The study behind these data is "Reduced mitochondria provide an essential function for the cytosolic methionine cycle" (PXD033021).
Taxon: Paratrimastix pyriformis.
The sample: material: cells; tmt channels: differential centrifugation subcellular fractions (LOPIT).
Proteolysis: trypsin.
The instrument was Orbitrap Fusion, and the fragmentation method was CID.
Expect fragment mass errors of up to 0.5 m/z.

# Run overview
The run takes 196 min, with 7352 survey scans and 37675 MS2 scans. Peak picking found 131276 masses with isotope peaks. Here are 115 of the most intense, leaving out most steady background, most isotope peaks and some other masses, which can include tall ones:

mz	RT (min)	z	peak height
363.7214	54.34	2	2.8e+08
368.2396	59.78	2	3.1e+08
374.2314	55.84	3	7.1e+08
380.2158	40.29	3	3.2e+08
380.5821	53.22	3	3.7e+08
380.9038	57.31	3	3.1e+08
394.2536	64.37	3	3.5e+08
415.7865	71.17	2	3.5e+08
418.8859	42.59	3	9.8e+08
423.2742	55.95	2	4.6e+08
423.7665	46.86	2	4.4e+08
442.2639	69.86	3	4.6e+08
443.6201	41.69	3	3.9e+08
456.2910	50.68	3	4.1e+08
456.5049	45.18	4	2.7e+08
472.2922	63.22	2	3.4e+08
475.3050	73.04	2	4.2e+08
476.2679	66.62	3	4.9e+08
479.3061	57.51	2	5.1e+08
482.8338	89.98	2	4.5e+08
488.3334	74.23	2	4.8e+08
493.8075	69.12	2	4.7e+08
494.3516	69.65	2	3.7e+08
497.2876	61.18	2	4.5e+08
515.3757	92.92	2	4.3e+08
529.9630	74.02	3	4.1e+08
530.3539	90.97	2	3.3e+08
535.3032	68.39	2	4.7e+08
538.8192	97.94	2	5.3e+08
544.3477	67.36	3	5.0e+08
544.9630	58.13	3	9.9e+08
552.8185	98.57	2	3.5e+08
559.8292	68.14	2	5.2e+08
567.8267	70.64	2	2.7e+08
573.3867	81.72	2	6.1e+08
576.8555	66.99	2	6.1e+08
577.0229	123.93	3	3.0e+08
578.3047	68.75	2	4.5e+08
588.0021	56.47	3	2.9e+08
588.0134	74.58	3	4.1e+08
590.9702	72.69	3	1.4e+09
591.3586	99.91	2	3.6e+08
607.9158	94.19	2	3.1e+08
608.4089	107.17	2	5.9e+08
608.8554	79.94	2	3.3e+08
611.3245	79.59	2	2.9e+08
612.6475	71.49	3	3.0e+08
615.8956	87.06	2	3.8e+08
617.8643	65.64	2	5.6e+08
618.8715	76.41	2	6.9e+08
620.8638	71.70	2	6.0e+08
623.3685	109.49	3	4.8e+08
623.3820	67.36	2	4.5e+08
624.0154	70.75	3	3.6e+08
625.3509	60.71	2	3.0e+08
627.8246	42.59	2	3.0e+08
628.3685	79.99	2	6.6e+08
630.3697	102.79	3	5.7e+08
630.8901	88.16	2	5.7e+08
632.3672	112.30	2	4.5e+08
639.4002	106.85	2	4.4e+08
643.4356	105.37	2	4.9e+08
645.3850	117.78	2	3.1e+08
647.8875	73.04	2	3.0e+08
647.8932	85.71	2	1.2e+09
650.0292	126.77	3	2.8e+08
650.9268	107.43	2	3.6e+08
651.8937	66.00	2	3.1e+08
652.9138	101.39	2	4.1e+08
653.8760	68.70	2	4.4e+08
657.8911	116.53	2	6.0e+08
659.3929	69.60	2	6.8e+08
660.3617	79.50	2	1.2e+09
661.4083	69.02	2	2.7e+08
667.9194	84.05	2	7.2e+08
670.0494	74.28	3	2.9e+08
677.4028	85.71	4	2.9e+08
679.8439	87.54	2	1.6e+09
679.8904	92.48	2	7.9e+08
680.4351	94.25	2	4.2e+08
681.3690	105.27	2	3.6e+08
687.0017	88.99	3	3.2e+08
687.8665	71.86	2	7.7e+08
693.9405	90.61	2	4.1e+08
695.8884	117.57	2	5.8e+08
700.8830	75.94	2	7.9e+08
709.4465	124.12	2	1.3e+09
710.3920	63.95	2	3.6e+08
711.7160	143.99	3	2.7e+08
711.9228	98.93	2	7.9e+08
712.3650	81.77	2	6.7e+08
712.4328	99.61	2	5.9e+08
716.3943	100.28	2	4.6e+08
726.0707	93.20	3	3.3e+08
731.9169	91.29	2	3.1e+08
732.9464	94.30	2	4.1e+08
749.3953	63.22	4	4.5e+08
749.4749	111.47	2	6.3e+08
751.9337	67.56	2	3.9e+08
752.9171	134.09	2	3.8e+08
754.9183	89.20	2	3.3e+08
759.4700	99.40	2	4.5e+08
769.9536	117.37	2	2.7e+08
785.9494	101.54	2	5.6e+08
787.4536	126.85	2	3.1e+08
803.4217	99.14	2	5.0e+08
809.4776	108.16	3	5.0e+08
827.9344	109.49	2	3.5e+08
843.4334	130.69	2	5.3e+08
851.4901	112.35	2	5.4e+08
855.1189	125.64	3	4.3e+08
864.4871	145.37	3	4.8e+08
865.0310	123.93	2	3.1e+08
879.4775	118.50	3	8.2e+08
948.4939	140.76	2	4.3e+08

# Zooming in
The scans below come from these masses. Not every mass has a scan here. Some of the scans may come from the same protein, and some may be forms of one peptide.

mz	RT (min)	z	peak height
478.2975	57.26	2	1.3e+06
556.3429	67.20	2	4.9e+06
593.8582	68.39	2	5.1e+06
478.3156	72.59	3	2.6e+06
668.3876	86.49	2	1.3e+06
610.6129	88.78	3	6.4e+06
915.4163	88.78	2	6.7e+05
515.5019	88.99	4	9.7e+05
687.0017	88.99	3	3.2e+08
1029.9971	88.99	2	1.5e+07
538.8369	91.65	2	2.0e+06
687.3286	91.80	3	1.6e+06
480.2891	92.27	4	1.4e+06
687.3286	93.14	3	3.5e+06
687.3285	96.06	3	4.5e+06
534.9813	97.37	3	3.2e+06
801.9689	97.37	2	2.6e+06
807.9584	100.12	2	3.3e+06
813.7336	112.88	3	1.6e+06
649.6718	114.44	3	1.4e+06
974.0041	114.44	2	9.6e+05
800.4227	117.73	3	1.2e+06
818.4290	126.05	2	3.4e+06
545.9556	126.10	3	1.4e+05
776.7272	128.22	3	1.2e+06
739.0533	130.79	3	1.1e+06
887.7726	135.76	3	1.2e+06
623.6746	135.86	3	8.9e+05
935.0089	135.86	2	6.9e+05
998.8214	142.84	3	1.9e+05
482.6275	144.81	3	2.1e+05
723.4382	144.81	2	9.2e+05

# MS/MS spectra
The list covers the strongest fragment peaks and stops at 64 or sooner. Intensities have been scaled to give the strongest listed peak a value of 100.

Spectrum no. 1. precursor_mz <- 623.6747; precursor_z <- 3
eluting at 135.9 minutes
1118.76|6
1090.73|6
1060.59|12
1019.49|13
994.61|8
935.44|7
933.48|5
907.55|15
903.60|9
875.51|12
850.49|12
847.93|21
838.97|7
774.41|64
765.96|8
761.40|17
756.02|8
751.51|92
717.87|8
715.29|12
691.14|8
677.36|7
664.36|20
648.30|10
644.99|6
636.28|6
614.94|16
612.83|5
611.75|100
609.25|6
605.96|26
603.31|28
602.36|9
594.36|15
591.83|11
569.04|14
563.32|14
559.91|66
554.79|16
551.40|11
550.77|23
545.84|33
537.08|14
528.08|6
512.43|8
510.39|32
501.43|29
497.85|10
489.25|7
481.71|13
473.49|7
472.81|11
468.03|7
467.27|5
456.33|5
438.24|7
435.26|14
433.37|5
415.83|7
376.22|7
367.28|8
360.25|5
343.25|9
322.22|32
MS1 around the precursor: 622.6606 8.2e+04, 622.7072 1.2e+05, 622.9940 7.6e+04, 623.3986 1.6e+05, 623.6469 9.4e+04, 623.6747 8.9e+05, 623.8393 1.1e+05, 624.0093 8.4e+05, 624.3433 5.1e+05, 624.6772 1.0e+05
Explained peaks:
322.22 y2
435.26 y3
563.32 y4
664.36 y5
751.51 y6
376.22 y6++
850.49 y7
907.55 y8
994.61 y9
497.85 y9++
554.79 y10++
611.75 y11++
343.25 b1
648.30 b3
761.40 b4
875.51 b5
1019.49 b7
510.39 b7++
559.91 b8++
603.31 b9++
717.87 b11++
774.41 b12++
847.93 b13++
545.84 y10-H2O++
602.36 y11-H2O++
501.43 b7-H2O++
550.77 b8-H2O++
594.36 b9-H2O++
644.99 b10-H2O++
838.97 b13-H2O++
Rank 1: (tmt)-LW(kyn)DINSGVSTQLFR
Estimated probability: 85%
Protein: Guanine nucleotide-binding protein (PAPYR_234, A0ABQ8UVT2)

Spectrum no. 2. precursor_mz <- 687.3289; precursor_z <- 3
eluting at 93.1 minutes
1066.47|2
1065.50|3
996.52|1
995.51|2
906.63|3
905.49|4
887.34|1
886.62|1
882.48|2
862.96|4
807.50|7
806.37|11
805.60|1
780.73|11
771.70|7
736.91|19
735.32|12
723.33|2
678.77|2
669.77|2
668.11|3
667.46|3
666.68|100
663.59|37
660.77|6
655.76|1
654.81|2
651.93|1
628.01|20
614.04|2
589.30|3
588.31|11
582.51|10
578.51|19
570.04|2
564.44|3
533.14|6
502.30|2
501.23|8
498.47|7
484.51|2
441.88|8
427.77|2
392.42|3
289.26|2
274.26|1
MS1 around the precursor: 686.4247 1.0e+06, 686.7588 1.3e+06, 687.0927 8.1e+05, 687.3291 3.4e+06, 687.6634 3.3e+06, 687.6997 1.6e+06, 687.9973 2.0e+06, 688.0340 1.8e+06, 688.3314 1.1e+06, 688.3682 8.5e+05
Explained peaks:
289.26 y2
501.23 y4
588.31 y5
735.32 y6
806.37 y7
905.49 y8
1065.50 y9
533.14 y9++
392.42 b5++
441.88 b6++
995.51 b7
498.47 b7++
578.51 b8++
628.01 b9++
663.59 b10++
736.91 b11++
780.73 b12++ or y14-H2O++
502.30 y4 M+1
589.30 y5 M+1
807.50 y7 M+1
906.63 y8 M+1
996.52 b7 M+1
1066.47 y9 M+1
Rank 1: (tmt)-DHQ(deam)GDVLC(cam)VAFSPDNR
Estimated probability: 90%
Protein: Guanine nucleotide-binding protein (PAPYR_234, A0ABQ8UVT2)

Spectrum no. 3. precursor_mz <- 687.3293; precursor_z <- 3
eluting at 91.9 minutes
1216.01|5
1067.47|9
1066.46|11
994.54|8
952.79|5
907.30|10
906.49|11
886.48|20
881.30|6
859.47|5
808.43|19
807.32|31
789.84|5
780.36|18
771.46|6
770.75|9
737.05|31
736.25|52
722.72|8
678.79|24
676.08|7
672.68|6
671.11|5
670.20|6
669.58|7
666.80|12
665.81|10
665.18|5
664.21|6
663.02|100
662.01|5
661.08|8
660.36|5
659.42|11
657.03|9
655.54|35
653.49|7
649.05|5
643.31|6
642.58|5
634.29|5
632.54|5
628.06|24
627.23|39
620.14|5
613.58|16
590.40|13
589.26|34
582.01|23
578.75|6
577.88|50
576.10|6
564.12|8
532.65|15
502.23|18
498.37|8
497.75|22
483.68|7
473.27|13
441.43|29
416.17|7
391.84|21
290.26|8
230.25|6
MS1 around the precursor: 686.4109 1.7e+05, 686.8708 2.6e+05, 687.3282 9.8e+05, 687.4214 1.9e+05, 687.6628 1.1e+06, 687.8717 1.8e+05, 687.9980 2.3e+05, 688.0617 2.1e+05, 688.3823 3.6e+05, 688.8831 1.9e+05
Explained peaks:
290.26 y2
502.23 y4
589.26 y5
736.25 y6
807.32 y7
906.49 y8
1066.46 y9
789.84 y14++
391.84 b5++
881.30 b6
441.43 b6++
994.54 b7
497.75 b7++
577.88 b8++
627.23 b9++
663.02 b10++
780.36 b12++
808.43 y7 M+1
Rank 1: (tmt)-DHQGDVLC(cam)VAFSPDN(deam)R
Estimated probability: 90%
Protein: Guanine nucleotide-binding protein (PAPYR_234, A0ABQ8UVT2)

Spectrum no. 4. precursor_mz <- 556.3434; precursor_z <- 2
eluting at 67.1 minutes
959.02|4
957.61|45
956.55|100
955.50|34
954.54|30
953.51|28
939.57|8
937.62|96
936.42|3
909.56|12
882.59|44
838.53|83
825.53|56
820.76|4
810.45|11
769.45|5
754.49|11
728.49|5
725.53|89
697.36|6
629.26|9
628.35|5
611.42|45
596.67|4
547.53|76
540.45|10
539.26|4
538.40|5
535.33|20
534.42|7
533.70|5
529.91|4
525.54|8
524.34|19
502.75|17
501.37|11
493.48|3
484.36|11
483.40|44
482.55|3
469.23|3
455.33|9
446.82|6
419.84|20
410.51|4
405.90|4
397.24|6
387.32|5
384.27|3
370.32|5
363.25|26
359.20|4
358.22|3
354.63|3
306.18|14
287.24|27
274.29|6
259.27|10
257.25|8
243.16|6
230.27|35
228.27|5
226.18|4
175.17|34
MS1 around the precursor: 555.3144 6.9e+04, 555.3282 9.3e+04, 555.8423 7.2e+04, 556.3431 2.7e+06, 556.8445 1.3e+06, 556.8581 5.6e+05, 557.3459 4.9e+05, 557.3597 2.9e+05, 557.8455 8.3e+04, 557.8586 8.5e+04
Explained peaks:
175.17 y1
274.29 y2
387.32 y3
501.37 y4
728.49 y6
825.53 y7
287.24 b1
384.27 b2
483.40 b3
611.42 b4
725.53 b5
838.53 b6
937.62 b7
257.25 y2-NH3
370.32 y3-NH3
259.27 a1
455.33 a3
547.53 p-H2O++
Rank 1: (tmt)-GPVQNLVR
Estimated probability: 99%
Protein: DNA-directed RNA polymerase subunit beta (PAPYR_7509, A0ABQ8UHD9)

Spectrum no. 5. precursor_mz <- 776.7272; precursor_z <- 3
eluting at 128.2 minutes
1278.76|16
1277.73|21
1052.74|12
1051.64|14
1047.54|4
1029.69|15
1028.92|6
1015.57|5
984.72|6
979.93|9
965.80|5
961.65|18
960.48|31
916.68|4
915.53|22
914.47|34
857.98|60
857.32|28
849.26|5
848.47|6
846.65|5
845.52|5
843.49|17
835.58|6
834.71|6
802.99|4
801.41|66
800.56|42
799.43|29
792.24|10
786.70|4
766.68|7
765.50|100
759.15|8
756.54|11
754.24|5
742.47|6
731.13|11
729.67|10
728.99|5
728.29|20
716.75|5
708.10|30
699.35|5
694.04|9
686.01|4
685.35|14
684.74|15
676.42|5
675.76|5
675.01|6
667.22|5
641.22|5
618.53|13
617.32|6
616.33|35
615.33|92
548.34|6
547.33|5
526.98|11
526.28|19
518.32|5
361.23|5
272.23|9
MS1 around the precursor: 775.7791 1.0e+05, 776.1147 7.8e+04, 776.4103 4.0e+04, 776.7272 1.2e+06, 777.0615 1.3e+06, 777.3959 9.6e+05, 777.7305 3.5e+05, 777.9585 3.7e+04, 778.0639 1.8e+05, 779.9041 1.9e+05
Explained peaks:
272.23 y2
518.32 y4
615.33 y5
728.29 y6
914.47 y8
1051.64 y9
526.28 y9++
641.22 y11++
684.74 y12++
742.47 y13++
984.72 y17++
361.23 b1
547.33 b2
618.53 b3
731.13 b4
845.52 b5
960.48 b6
1047.54 b7
1277.73 b9
708.10 b10++
765.50 b11++
800.56 b12++
857.32 b13++
979.93 b15++
1028.92 b16++
756.54 b11-H2O++
848.47 b13-H2O++
792.24 b12-H2O++ or b12-NH3++
799.43 y7 or y14++
616.33 y5 M+1
915.53 y8 M+1
961.65 b6 M+1
1052.74 y9 M+1
1278.76 b9 M+1
Rank 1: (tmt)-MWALNDSTEHDALPFVPR
Estimated probability: 99%
Protein: Guanine nucleotide-binding protein (PAPYR_234, A0ABQ8UVT2)

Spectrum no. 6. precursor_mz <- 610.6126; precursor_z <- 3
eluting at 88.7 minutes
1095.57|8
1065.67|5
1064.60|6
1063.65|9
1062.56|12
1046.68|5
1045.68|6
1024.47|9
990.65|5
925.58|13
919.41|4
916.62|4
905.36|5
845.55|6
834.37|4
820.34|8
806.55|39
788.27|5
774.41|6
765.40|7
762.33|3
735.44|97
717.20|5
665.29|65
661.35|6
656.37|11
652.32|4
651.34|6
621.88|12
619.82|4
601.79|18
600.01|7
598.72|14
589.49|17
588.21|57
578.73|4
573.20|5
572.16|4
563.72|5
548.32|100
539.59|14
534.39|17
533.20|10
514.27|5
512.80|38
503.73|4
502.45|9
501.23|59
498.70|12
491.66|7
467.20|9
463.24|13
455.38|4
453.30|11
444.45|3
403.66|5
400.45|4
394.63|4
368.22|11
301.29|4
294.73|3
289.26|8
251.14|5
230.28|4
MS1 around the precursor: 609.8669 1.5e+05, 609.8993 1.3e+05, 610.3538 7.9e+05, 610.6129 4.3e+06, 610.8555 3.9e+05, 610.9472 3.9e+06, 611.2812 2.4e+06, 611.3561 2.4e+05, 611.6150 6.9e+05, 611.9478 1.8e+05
Against scan 2, this peptide measures about 230.15 Da lighter. Recurring here: that scan's y2, y4, y5, y6, y7, y8 and y9++. Moved by the same mass, divided by the ion's charge: scan 2's b7 to 765.40, b8++ to 463.24, b9++ to 512.80, b10++ to 548.32, b11++ to 621.88.
Explained peaks:
289.26 y2
501.23 y4
588.21 y5
294.73 y5++
735.44 y6
368.22 y6++
806.55 y7
905.36 y8
453.30 y8++
533.20 y9++
765.40 b7
925.58 b8
463.24 b8++
1024.47 b9
512.80 b9++
1095.57 b10
548.32 b10++
621.88 b11++
665.29 b12++
539.59 b10-H2O++
656.37 b12-H2O++
Rank 1: DHQGDVLC(cam)VAFSPDNR
Estimated probability: 99%
Protein: Guanine nucleotide-binding protein (PAPYR_234, A0ABQ8UVT2)

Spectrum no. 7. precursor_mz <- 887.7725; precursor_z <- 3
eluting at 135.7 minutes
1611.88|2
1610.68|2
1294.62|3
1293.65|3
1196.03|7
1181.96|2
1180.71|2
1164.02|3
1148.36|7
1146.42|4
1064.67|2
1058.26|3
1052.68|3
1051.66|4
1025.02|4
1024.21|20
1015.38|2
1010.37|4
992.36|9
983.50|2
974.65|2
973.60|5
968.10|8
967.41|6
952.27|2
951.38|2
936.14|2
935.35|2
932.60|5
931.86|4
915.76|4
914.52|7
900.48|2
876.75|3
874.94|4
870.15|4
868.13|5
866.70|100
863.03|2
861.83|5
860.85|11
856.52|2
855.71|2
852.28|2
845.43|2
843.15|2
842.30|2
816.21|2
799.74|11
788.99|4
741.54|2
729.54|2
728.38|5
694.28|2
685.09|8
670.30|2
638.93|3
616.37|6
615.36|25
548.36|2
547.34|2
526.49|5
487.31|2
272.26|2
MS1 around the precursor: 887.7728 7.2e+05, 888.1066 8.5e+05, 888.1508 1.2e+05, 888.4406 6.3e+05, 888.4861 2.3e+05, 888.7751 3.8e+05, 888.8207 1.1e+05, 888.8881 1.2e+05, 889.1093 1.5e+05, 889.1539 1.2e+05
Compared with scan 5, this peptide measures about 333.14 Da heavier. Recurring here: that scan's y2, y5, y6, y8, y9, y9++ and y12++. Shifted by that mass: that scan's b1 to 694.28 (b4 here), b3 to 951.38 (b6 here), b4 to 1064.67 (b7 here), b6 to 1293.65 (b9 here), b9 to 1610.68 (b12 here).
Explained peaks:
272.26 y2
615.36 y5
728.38 y6
914.52 y8
1051.66 y9
526.49 y9++
1180.71 y10
685.09 y12++
1058.26 y18++
547.34 b3
694.28 b4
951.38 b6
1064.67 b7
1293.65 b9
741.54 b11++
1610.68 b12
931.86 b14++
967.41 b15++
1024.21 b16++
799.74 y14++ or y7
616.37 y5 M+1
729.54 y6 M+1
1052.68 y9 M+1
Rank 1: (tmt)-SVMM(ox)WALNDSTEHDALPFVPR
Estimated probability: 95%
Protein: Guanine nucleotide-binding protein (PAPYR_234, A0ABQ8UVT2)

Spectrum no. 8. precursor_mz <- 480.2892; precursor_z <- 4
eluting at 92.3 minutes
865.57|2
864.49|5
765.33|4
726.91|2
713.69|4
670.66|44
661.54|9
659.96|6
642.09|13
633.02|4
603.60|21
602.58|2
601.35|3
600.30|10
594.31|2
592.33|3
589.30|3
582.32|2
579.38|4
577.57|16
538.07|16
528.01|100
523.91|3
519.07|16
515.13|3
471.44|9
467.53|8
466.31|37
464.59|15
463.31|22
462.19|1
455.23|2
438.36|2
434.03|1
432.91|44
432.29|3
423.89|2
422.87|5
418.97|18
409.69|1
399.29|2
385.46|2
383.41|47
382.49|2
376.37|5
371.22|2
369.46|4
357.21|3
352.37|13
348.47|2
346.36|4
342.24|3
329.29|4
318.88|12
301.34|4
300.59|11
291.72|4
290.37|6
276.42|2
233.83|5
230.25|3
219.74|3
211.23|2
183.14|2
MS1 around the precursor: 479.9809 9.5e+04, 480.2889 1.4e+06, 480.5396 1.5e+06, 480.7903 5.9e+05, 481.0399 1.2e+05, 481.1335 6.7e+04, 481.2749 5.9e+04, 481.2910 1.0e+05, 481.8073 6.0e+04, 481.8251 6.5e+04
Explained peaks:
376.37 y1
463.31 y2
600.30 y3
300.59 y3++
357.21 y4++
528.01 y7++
352.37 y7+++
577.57 y8++
642.09 y9++
670.66 y10++
726.91 y11++
329.29 b1
466.31 b2
579.38 b3
318.88 b4++
383.41 b5++
864.49 b6
432.91 b6++
538.07 b8++
603.60 b9++
659.96 b10++
582.32 y3-H2O
661.54 y10-H2O++
301.34 a1
601.35 y3 M+1
865.57 b6 M+1
Rank 1: (tmt)-VHLGEVPIMLHSK(tmt)
Estimated probability: 99%
Protein: DNA-directed RNA polymerase subunit beta (PAPYR_7509, A0ABQ8UHD9)

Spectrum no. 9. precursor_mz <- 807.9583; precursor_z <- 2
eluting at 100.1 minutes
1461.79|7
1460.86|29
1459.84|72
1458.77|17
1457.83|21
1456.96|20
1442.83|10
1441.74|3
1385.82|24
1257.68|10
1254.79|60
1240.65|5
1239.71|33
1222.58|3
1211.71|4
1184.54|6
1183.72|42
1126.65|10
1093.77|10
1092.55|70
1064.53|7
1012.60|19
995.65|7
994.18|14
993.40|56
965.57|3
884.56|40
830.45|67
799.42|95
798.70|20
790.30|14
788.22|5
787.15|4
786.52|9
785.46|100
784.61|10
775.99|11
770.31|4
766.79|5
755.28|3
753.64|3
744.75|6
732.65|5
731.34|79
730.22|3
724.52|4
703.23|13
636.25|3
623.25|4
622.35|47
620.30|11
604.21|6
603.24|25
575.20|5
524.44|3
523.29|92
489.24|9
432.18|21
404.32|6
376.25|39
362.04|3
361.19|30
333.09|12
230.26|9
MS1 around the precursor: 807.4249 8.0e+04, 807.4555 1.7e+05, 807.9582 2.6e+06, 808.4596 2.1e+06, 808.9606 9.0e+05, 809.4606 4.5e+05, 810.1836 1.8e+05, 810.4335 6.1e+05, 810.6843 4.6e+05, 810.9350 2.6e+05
Explained peaks:
376.25 y1
523.29 y2
622.35 y3
785.46 y4
884.56 y5
1012.60 y6
1126.65 y7
1183.72 y8
1254.79 y9
361.19 b1
432.18 b2
489.24 b3
603.24 b4
731.34 b5
830.45 b6
993.40 b7
1092.55 b8
1239.71 b9
995.65 y6-NH3
1222.58 b9-NH3
333.09 a1
404.32 a2
575.20 a4
965.57 a7
1064.53 a8
1211.71 a9
799.42 p-H2O++
362.04 b1 M+1
524.44 y2 M+1
604.21 b4 M+1
623.25 y3 M+1
786.52 y4 M+1
1184.54 y8 M+1
1240.65 b9 M+1
Rank 1: (tmt)-MAGNQVYVFK(tmt)
Estimated probability: 99%
Protein: DNA-directed RNA polymerase subunit beta (PAPYR_7509, A0ABQ8UHD9)

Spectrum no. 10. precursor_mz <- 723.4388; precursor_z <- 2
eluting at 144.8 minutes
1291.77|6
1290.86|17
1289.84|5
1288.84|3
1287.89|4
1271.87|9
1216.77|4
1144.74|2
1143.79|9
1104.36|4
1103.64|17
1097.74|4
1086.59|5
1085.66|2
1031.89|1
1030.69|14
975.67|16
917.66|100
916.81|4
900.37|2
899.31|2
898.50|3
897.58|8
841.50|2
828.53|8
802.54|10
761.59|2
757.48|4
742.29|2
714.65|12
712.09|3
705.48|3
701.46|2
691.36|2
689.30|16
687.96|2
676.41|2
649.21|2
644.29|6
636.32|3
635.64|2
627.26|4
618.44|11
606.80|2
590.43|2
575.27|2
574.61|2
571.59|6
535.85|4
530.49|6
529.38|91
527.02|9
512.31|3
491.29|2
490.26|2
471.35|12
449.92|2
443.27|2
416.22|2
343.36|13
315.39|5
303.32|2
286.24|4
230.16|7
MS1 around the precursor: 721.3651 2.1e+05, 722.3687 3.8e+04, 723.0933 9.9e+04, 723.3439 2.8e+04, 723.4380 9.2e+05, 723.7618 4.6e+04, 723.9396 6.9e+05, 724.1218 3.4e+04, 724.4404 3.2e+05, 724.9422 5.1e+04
Explained peaks:
303.32 y2
416.22 y3
529.38 y4
644.29 y5
757.48 y6
828.53 y7
975.67 y8
1103.64 y9
343.36 b1
471.35 b2
618.44 b3
689.30 b4
802.54 b5
917.66 b6
1030.69 b7
1143.79 b8
1271.87 b9
286.24 y2-NH3
512.31 y4-NH3
1085.66 y9-H2O
1086.59 y9-NH3
315.39 a1
590.43 a3
714.65 p-H2O++
530.49 y4 M+1
1031.89 b7 M+1
1144.74 b8 M+1
Rank 1: (tmt)-LQFAIDLLQR
Estimated probability: 99%
Protein: DNA-directed RNA polymerase subunit beta (PAPYR_7509, A0ABQ8UHD9)

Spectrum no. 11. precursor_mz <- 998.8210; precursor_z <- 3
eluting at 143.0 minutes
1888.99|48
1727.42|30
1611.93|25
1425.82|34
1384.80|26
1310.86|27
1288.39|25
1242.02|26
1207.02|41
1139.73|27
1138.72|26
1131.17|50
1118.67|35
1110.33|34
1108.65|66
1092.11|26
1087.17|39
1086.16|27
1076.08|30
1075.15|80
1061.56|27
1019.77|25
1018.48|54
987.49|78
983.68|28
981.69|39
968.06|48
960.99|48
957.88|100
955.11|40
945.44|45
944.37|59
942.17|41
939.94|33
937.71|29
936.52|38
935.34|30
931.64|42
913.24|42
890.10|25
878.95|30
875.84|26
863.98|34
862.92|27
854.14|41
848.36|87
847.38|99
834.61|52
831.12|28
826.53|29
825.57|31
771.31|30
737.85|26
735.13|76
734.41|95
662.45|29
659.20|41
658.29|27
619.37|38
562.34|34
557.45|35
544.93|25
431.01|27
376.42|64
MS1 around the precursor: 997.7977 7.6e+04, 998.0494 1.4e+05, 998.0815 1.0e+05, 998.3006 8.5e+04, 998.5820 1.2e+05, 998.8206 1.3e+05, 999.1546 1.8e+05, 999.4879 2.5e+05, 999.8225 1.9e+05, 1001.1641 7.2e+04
Explained peaks:
376.42 y1
562.34 y3
619.37 y4
734.41 y5
847.38 y6
1384.80 y11
939.94 y15++
1019.77 y16++
658.29 b4
834.61 b13++
862.92 b14++
944.37 b15++
1131.17 b18++
825.57 b13-H2O++
854.14 b14-H2O++
Rank 1: (tmt)-DLAELGEC(cam)SYDQGGYFIIN(deam)GGEK(tmt)
Estimated probability: 99%
Protein: DNA-directed RNA polymerase subunit beta (PAPYR_7509, A0ABQ8UHD9)

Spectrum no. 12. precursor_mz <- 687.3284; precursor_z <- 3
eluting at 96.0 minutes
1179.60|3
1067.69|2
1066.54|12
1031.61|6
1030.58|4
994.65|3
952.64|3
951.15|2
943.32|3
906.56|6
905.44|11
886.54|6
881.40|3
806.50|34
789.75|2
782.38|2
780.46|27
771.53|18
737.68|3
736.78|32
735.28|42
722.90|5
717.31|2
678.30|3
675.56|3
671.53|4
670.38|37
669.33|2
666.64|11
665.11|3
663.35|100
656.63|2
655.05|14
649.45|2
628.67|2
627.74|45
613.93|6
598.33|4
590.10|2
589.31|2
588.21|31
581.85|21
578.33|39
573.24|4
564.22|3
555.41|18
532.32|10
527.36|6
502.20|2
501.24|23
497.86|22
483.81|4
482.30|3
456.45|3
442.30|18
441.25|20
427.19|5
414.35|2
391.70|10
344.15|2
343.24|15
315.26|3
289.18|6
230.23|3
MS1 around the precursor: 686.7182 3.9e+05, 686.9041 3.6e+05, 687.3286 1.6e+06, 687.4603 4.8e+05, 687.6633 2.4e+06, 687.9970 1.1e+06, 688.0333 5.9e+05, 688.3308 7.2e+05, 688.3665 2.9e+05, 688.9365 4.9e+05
Explained peaks: none made
Rank 1: unassigned

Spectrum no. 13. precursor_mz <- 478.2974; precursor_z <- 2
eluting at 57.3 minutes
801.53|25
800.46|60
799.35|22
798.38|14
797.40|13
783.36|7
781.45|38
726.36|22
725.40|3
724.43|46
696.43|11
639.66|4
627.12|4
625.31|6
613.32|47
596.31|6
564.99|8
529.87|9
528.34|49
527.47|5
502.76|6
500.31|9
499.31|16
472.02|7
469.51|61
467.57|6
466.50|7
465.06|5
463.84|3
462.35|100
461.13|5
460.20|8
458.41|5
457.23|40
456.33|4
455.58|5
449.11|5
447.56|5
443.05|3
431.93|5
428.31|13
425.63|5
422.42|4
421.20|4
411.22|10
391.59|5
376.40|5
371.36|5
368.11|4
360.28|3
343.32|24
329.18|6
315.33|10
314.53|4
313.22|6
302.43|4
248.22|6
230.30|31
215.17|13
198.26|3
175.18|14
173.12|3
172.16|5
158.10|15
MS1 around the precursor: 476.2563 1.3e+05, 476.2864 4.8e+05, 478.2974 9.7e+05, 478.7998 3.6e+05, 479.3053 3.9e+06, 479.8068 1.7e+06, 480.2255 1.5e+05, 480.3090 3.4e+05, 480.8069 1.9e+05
Explained peaks:
175.18 y1
428.31 y4
499.31 y5
613.32 y6
343.32 b1
457.23 b2
528.34 b3
625.31 b4
724.43 b5
781.45 b6
158.10 y1-NH3
313.22 y3-H2O
411.22 y4-NH3
596.31 y6-NH3
315.33 a1
696.43 a5
469.51 p-H2O++
458.41 b2 M+1
725.40 b5 M+1
Rank 1: (tmt)-LNAPVGR
Estimated probability: 99%
Protein: DNA-directed RNA polymerase subunit beta (PAPYR_7509, A0ABQ8UHD9)

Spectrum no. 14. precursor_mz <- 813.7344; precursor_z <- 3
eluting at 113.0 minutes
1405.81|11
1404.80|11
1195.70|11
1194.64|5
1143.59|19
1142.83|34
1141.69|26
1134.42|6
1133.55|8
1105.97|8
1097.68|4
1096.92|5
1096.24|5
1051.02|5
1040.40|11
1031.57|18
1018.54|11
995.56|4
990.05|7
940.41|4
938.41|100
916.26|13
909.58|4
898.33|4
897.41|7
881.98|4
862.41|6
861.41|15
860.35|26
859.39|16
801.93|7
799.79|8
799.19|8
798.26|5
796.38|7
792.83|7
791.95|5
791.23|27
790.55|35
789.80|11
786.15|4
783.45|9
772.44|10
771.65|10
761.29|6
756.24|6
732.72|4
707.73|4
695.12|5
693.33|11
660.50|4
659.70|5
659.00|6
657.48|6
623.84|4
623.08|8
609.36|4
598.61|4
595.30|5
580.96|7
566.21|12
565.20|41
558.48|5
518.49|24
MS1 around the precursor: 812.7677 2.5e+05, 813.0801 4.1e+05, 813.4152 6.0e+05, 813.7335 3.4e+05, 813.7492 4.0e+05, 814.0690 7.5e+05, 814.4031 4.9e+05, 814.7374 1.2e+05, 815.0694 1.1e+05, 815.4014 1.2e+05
Explained peaks:
609.36 y4
897.41 y6
1194.64 y9
1404.80 y11
909.58 y14++
938.41 y15++
995.56 y16++
565.20 b3
693.33 b5
518.49 b7++
916.26 b14++
1040.40 b16++
1018.54 b7-NH3
566.21 b3 M+1
898.33 y6 M+1
1405.81 y11 M+1
Rank 1: (tmt)-GYDGAWRPLPAEQC(cam)FTWR
Estimated probability: 98%
Protein: DNA-directed RNA polymerase subunit beta (PAPYR_7509, A0ABQ8UHD9)

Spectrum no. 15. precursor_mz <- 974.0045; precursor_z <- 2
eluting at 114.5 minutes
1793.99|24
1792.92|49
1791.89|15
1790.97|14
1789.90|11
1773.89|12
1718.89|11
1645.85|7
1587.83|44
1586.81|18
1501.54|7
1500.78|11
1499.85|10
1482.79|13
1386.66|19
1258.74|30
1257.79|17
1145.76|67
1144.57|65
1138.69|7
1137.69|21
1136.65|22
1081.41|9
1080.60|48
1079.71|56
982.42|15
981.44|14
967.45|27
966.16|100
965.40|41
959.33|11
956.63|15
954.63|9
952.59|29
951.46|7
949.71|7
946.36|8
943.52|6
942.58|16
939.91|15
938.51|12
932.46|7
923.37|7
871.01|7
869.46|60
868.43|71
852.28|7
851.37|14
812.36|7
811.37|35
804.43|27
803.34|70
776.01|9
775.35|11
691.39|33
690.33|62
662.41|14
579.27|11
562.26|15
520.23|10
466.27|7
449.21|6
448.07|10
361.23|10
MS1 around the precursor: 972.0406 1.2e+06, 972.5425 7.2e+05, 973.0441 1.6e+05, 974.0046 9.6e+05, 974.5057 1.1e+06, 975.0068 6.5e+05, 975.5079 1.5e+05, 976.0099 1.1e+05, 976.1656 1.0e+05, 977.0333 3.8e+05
Explained peaks:
466.27 y3
811.37 y6
868.43 y7
981.44 y8
1144.57 y9
1257.79 y10
1499.85 y12
1586.81 y13
361.23 b1
562.26 b3
690.33 b4
803.34 b5
1079.71 b7
1136.65 b8
851.37 y7-NH3
1482.79 y12-NH3
662.41 a4
775.35 a5
938.51 a6
965.40 p-H2O++
691.39 b4 M+1
804.43 b5 M+1
812.36 y6 M+1
852.28 y7-NH3 M+1
1080.60 b7 M+1
1500.78 y12 M+1
Rank 1: (tmt)-MSNQIYLGPTFYQR
Estimated probability: 99%
Protein: DNA-directed RNA polymerase subunit beta (PAPYR_7509, A0ABQ8UHD9)

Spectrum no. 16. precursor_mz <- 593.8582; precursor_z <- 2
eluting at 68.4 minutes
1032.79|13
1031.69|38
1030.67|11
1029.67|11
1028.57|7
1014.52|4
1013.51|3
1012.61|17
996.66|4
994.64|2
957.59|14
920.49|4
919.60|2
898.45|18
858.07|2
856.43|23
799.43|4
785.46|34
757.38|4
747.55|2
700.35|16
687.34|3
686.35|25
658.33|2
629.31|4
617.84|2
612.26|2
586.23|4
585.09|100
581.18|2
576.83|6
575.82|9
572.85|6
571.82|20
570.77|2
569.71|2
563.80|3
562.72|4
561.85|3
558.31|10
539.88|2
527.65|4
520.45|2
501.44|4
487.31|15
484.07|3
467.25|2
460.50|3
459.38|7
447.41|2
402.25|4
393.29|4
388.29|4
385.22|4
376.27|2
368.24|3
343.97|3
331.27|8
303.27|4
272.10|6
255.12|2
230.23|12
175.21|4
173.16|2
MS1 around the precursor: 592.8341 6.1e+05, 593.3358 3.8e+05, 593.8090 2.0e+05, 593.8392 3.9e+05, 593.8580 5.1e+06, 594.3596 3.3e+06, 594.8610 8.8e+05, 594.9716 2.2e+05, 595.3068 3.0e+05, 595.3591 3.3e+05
Explained peaks:
175.21 y1
402.25 y3
629.31 y5
700.35 y6
799.43 y7
856.43 y8
331.27 b1
388.29 b2
487.31 b3
558.31 b4
686.35 b5
785.46 b6
898.45 b7
1012.61 b8
272.10 y2-NH3
385.22 y3-NH3
612.26 y5-NH3
994.64 b8-H2O
303.27 a1
459.38 a3
658.33 a5
585.09 p-H2O++
687.34 b5 M+1
1013.51 b8 M+1
Rank 1: (tmt)-TGVAQVLNR
Estimated probability: 99%
Protein: DNA-directed RNA polymerase subunit beta (PAPYR_7509, A0ABQ8UHD9)

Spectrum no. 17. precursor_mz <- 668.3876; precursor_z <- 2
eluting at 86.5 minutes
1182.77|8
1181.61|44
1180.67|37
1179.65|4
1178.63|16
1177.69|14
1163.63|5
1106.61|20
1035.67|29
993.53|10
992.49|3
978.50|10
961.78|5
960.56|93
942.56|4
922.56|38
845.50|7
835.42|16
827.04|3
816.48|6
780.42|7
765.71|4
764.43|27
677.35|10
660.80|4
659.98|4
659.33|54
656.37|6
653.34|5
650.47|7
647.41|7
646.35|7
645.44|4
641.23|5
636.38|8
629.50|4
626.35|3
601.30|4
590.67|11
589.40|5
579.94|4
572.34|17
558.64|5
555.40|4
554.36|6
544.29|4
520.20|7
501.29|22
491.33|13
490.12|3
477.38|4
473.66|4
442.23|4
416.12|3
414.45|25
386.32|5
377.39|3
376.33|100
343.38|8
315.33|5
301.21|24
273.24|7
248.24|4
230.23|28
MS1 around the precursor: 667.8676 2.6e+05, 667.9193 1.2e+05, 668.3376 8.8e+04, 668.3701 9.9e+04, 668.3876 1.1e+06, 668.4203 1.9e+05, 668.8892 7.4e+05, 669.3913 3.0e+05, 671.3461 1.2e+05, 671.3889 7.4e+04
Explained peaks:
376.33 y1
491.33 y2
677.35 y3
764.43 y4
835.42 y5
922.56 y6
1035.67 y7
301.21 b1
414.45 b2
501.29 b3
572.34 b4
845.50 b6
960.56 b7
554.36 b4-H2O
942.56 b7-H2O
273.24 a1
386.32 a2
377.39 y1 M+1
Rank 1: (tmt)-ALSASWDK(tmt)
Estimated probability: 99%
Protein: Guanine nucleotide-binding protein (PAPYR_234, A0ABQ8UVT2)

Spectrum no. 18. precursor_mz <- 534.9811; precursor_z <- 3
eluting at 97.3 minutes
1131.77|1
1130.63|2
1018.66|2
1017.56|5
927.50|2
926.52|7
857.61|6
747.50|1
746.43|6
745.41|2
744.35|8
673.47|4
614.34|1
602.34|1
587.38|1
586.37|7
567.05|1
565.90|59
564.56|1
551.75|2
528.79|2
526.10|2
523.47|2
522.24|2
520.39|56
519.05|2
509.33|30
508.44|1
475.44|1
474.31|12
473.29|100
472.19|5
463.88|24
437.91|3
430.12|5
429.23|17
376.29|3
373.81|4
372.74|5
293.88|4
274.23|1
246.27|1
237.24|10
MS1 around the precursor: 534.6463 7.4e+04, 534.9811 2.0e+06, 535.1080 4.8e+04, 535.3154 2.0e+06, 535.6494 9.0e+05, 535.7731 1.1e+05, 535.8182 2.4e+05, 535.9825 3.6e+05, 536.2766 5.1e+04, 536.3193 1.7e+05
Explained peaks:
376.29 y1
473.29 y2
237.24 y2++
586.37 y3
293.88 y3++
746.43 y4
602.34 b4
673.47 b5
744.35 b6
372.74 b6++
857.61 b7
429.23 b7++
1017.56 b8
509.33 b8++
1130.63 b9
565.90 b9++
474.31 y2 M+1
587.38 y3 M+1
745.41 b6 M+1
747.50 y4 M+1
1018.66 b8 M+1
1131.77 b9 M+1
Rank 1: (tmt)-TEAAAALC(cam)IPK(tmt)
Estimated probability: 99%
Protein: Guanine nucleotide-binding protein (PAPYR_234, A0ABQ8UVT2)

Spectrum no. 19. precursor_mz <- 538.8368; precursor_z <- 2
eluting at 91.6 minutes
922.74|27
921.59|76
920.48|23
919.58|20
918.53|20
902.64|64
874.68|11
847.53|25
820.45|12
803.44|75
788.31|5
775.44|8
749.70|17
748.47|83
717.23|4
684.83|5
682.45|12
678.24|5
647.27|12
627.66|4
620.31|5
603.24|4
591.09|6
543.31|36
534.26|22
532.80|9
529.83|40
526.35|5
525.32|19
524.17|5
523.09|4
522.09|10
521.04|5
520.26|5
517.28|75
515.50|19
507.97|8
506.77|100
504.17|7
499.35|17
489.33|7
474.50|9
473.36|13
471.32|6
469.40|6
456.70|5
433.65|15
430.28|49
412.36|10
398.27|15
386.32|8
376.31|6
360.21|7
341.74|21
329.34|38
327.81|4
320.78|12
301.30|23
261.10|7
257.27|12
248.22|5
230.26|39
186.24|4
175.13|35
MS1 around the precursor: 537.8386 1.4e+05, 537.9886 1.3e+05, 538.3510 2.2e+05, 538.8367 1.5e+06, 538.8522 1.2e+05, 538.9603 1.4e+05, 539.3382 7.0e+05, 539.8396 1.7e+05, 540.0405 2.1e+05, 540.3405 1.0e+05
Explained peaks:
175.13 y1
534.26 y4
647.27 y5
748.47 y6
329.34 b1
430.28 b2
543.31 b3
803.44 b5
902.64 b6
517.28 y4-NH3
412.36 b2-H2O
525.32 b3-H2O
301.30 a1
515.50 a3
775.44 a5
529.83 p-H2O++
Rank 1: (tmt)-VTIPYVR
Estimated probability: 98%
Protein: DNA-directed RNA polymerase subunit beta (PAPYR_7509, A0ABQ8UHD9)

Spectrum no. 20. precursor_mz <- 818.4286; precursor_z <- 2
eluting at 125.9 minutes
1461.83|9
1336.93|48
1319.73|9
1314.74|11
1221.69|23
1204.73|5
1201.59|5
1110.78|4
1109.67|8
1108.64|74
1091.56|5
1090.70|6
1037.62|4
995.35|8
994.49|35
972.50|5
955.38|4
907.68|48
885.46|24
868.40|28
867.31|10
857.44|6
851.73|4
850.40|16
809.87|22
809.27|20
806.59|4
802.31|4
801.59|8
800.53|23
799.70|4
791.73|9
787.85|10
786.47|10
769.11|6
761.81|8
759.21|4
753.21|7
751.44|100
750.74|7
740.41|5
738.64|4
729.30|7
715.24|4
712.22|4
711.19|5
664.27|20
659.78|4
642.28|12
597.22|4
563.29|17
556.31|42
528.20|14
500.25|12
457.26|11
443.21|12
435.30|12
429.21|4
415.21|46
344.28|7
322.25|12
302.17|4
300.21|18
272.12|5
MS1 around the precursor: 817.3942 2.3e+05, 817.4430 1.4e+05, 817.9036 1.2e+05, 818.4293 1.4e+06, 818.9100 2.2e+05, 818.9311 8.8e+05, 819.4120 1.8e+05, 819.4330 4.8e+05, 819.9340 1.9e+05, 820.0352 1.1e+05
Against scan 1, this peptide measures about 233.16 Da lighter. Recurring here: scan 1's y2, y3, y4, y5, y6, y7, y8 and y9. Shifted by that mass: scan 1's b3 to 415.21, b4 to 528.20, b5 to 642.28, b7 to 786.47.
Explained peaks:
322.25 y2
435.30 y3
563.29 y4
664.27 y5
751.44 y6
850.40 y7
907.68 y8
994.49 y9
1108.64 y10
1221.69 y11
1336.93 y12
300.21 b2
415.21 b3
528.20 b4
642.28 b5
729.30 b6
786.47 b7
885.46 b8
972.50 b9
1201.59 b11
1314.74 b12
1461.83 b13
1090.70 y10-H2O
1204.73 y11-NH3
1319.73 y12-NH3
868.40 b8-NH3
272.12 a2
500.25 a4
857.44 a8
809.27 p-H2O++
995.35 y9 M+1
1109.67 y10 M+1
Rank 1: LWDINSGVSTQLFR
Estimated probability: 99%
Protein: Guanine nucleotide-binding protein (PAPYR_234, A0ABQ8UVT2)

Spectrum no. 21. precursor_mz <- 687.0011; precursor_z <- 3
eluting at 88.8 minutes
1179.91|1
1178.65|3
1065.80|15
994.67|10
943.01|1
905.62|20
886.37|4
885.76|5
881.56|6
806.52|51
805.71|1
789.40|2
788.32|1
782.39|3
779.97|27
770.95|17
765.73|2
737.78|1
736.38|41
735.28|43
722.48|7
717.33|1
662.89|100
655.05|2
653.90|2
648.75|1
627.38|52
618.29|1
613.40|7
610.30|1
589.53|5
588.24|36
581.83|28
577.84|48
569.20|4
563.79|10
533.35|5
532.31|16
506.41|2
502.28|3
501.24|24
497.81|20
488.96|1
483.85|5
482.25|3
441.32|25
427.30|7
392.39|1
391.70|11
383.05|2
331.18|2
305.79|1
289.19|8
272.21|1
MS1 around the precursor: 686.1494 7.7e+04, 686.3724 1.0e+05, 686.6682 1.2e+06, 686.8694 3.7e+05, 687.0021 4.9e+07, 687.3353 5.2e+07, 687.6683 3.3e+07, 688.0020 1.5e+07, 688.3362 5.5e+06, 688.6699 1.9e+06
Against scan 6, this peptide measures about 229.17 Da heavier. Shared peaks include that scan's y2, y4, y5, y6, y7 and y8. Moved by the same mass, divided by the ion's charge: scan 6's b7 to 994.67, b8++ to 577.84, b9++ to 627.38, b10++ to 662.89, b12++ to 779.97.
Explained peaks:
289.19 y2
501.24 y4
588.24 y5
735.28 y6
806.52 y7
905.62 y8
1065.80 y9
1178.65 y10
482.25 b2
782.39 b5
391.70 b5++
881.56 b6
441.32 b6++
994.67 b7
497.81 b7++
577.84 b8++
627.38 b9++
662.89 b10++
779.97 b12++
886.37 b14++
653.90 b10-H2O++
770.95 b12-H2O++
502.28 y4 M+1
Rank 1: (tmt)-DHQGDVLC(cam)VAFSPDNR
Estimated probability: 99%
Protein: Guanine nucleotide-binding protein (PAPYR_234, A0ABQ8UVT2)

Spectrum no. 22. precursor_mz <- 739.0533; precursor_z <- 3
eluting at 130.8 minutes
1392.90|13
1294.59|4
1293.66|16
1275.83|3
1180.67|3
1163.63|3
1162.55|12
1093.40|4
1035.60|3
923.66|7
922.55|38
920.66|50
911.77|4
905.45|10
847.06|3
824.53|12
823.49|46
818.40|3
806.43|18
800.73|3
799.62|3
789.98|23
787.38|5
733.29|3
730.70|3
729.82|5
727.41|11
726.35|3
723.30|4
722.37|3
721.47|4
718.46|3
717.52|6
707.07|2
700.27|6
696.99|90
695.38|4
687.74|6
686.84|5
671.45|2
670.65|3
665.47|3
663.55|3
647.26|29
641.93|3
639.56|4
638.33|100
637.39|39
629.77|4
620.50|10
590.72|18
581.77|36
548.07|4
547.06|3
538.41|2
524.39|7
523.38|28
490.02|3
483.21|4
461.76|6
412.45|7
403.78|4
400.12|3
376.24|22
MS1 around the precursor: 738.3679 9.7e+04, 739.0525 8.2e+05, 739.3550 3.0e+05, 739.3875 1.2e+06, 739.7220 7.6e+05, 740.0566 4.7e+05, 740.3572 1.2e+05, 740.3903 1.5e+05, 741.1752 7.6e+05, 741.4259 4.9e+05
Explained peaks:
376.24 y1
523.38 y2
637.39 y3
823.49 y4
922.55 y5
461.76 y5++
1035.60 y6
1180.67 b8
590.72 b8++
1293.66 b9
647.26 b9++
1392.90 b10
696.99 b10++
847.06 b12++
920.66 b13++
806.43 y4-NH3
905.45 y5-NH3
818.40 b5-H2O
1162.55 b8-H2O
581.77 b8-H2O++
638.33 b9-H2O++
620.50 b3 or y3-NH3
524.39 y2 M+1
824.53 y4 M+1
923.66 y5 M+1
1163.63 b8-H2O M+1
1294.59 b9 M+1
Rank 1: (tmt)-NEFSEEQSIVWNFK(tmt)
Estimated probability: 99%
Protein: DNA-directed RNA polymerase subunit beta (PAPYR_7509, A0ABQ8UHD9)

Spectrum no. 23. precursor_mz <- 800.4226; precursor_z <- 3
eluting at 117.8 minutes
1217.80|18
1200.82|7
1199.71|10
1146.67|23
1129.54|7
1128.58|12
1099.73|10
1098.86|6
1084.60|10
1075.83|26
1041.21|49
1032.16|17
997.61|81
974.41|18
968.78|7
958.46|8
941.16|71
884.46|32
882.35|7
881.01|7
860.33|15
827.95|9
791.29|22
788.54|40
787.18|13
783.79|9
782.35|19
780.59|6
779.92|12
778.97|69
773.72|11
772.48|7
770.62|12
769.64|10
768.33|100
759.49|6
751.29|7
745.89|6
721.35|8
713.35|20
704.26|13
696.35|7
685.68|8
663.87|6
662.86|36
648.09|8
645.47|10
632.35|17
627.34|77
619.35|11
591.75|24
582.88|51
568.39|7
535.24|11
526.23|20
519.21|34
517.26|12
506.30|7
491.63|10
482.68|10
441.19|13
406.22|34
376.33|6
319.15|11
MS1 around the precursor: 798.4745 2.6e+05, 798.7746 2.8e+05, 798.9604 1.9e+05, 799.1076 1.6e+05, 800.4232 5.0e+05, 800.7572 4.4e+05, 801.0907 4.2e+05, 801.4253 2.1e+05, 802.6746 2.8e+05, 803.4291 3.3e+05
Explained peaks:
319.15 y3
406.22 y4
519.21 y5
632.35 y6
860.33 y8
974.41 y9
1146.67 y11
1217.80 y12
782.35 b5
441.19 b6++
535.24 b8++
591.75 b9++
627.34 b10++
662.86 b11++
713.35 b12++
770.62 b13++
827.95 b14++
884.46 b15++
941.16 b16++
997.61 b17++
1041.21 b18++
1032.16 b18-H2O++
Rank 1: (tmt)-GHDGWVTSLAATNDLIISGSR
Estimated probability: 99%
Protein: Guanine nucleotide-binding protein (PAPYR_234, A0ABQ8UVT2)

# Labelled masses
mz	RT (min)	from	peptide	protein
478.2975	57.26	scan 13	(tmt)-LNAPVGR	DNA-directed RNA polymerase subunit beta (A0ABQ8UHD9)
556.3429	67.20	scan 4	(tmt)-GPVQNLVR	DNA-directed RNA polymerase subunit beta (A0ABQ8UHD9)
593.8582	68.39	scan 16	(tmt)-TGVAQVLNR	DNA-directed RNA polymerase subunit beta (A0ABQ8UHD9)
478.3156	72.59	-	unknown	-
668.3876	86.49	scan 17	(tmt)-ALSASWDK(tmt)	Guanine nucleotide-binding protein (A0ABQ8UVT2)
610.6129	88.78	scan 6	DHQGDVLC(cam)VAFSPDNR	Guanine nucleotide-binding protein (A0ABQ8UVT2)
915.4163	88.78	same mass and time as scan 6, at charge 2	DHQGDVLC(cam)VAFSPDNR	Guanine nucleotide-binding protein (A0ABQ8UVT2)
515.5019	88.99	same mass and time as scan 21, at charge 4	(tmt)-DHQGDVLC(cam)VAFSPDNR	Guanine nucleotide-binding protein (A0ABQ8UVT2)
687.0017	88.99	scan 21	(tmt)-DHQGDVLC(cam)VAFSPDNR	Guanine nucleotide-binding protein (A0ABQ8UVT2)
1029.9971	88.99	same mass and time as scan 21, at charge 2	(tmt)-DHQGDVLC(cam)VAFSPDNR	Guanine nucleotide-binding protein (A0ABQ8UVT2)
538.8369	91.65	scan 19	(tmt)-VTIPYVR	DNA-directed RNA polymerase subunit beta (A0ABQ8UHD9)
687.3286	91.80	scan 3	(tmt)-DHQGDVLC(cam)VAFSPDN(deam)R	Guanine nucleotide-binding protein (A0ABQ8UVT2)
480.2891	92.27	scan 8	(tmt)-VHLGEVPIMLHSK(tmt)	DNA-directed RNA polymerase subunit beta (A0ABQ8UHD9)
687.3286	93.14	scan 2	(tmt)-DHQ(deam)GDVLC(cam)VAFSPDNR	Guanine nucleotide-binding protein (A0ABQ8UVT2)
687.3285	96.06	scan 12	unknown	-
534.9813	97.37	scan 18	(tmt)-TEAAAALC(cam)IPK(tmt)	Guanine nucleotide-binding protein (A0ABQ8UVT2)
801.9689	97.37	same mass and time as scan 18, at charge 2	(tmt)-TEAAAALC(cam)IPK(tmt)	Guanine nucleotide-binding protein (A0ABQ8UVT2)
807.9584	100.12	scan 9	(tmt)-MAGNQVYVFK(tmt)	DNA-directed RNA polymerase subunit beta (A0ABQ8UHD9)
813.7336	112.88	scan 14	(tmt)-GYDGAWRPLPAEQC(cam)FTWR	DNA-directed RNA polymerase subunit beta (A0ABQ8UHD9)
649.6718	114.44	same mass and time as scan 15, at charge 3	(tmt)-MSNQIYLGPTFYQR	DNA-directed RNA polymerase subunit beta (A0ABQ8UHD9)
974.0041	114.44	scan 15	(tmt)-MSNQIYLGPTFYQR	DNA-directed RNA polymerase subunit beta (A0ABQ8UHD9)
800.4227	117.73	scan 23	(tmt)-GHDGWVTSLAATNDLIISGSR	Guanine nucleotide-binding protein (A0ABQ8UVT2)
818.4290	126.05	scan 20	LWDINSGVSTQLFR	Guanine nucleotide-binding protein (A0ABQ8UVT2)
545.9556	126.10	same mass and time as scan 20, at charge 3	LWDINSGVSTQLFR	Guanine nucleotide-binding protein (A0ABQ8UVT2)
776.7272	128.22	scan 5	(tmt)-MWALNDSTEHDALPFVPR	Guanine nucleotide-binding protein (A0ABQ8UVT2)
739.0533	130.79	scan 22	(tmt)-NEFSEEQSIVWNFK(tmt)	DNA-directed RNA polymerase subunit beta (A0ABQ8UHD9)
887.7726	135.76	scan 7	(tmt)-SVMM(ox)WALNDSTEHDALPFVPR	Guanine nucleotide-binding protein (A0ABQ8UVT2)
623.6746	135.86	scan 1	(tmt)-LW(kyn)DINSGVSTQLFR	Guanine nucleotide-binding protein (A0ABQ8UVT2)
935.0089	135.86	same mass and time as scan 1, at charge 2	(tmt)-LW(kyn)DINSGVSTQLFR	Guanine nucleotide-binding protein (A0ABQ8UVT2)
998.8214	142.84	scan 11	(tmt)-DLAELGEC(cam)SYDQGGYFIIN(deam)GGEK(tmt)	DNA-directed RNA polymerase subunit beta (A0ABQ8UHD9)
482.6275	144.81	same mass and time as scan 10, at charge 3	(tmt)-LQFAIDLLQR	DNA-directed RNA polymerase subunit beta (A0ABQ8UHD9)
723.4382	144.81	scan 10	(tmt)-LQFAIDLLQR	DNA-directed RNA polymerase subunit beta (A0ABQ8UHD9)

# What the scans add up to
- Scans 1, 2, 3, 5, 6, 7, 17, 18, 20, 21 and 23: 7 peptides of Guanine nucleotide-binding protein (PAPYR_234, A0ABQ8UVT2). These scans cover residues 4-14, 19-39, 42-62, 84-91 and 95-124 of its 321 residues.
- Scans 4, 8, 9, 10, 11, 13, 14, 15, 16, 19 and 22: 11 peptides of DNA-directed RNA polymerase subunit beta (PAPYR_7509, A0ABQ8UHD9). These scans cover residues 149-161, 172-194, 202-211, 257-263, 335-344, 462-470, 483-489, 594-607, 643-660, 1042-1055 and 1070-1077 of its 1202 residues.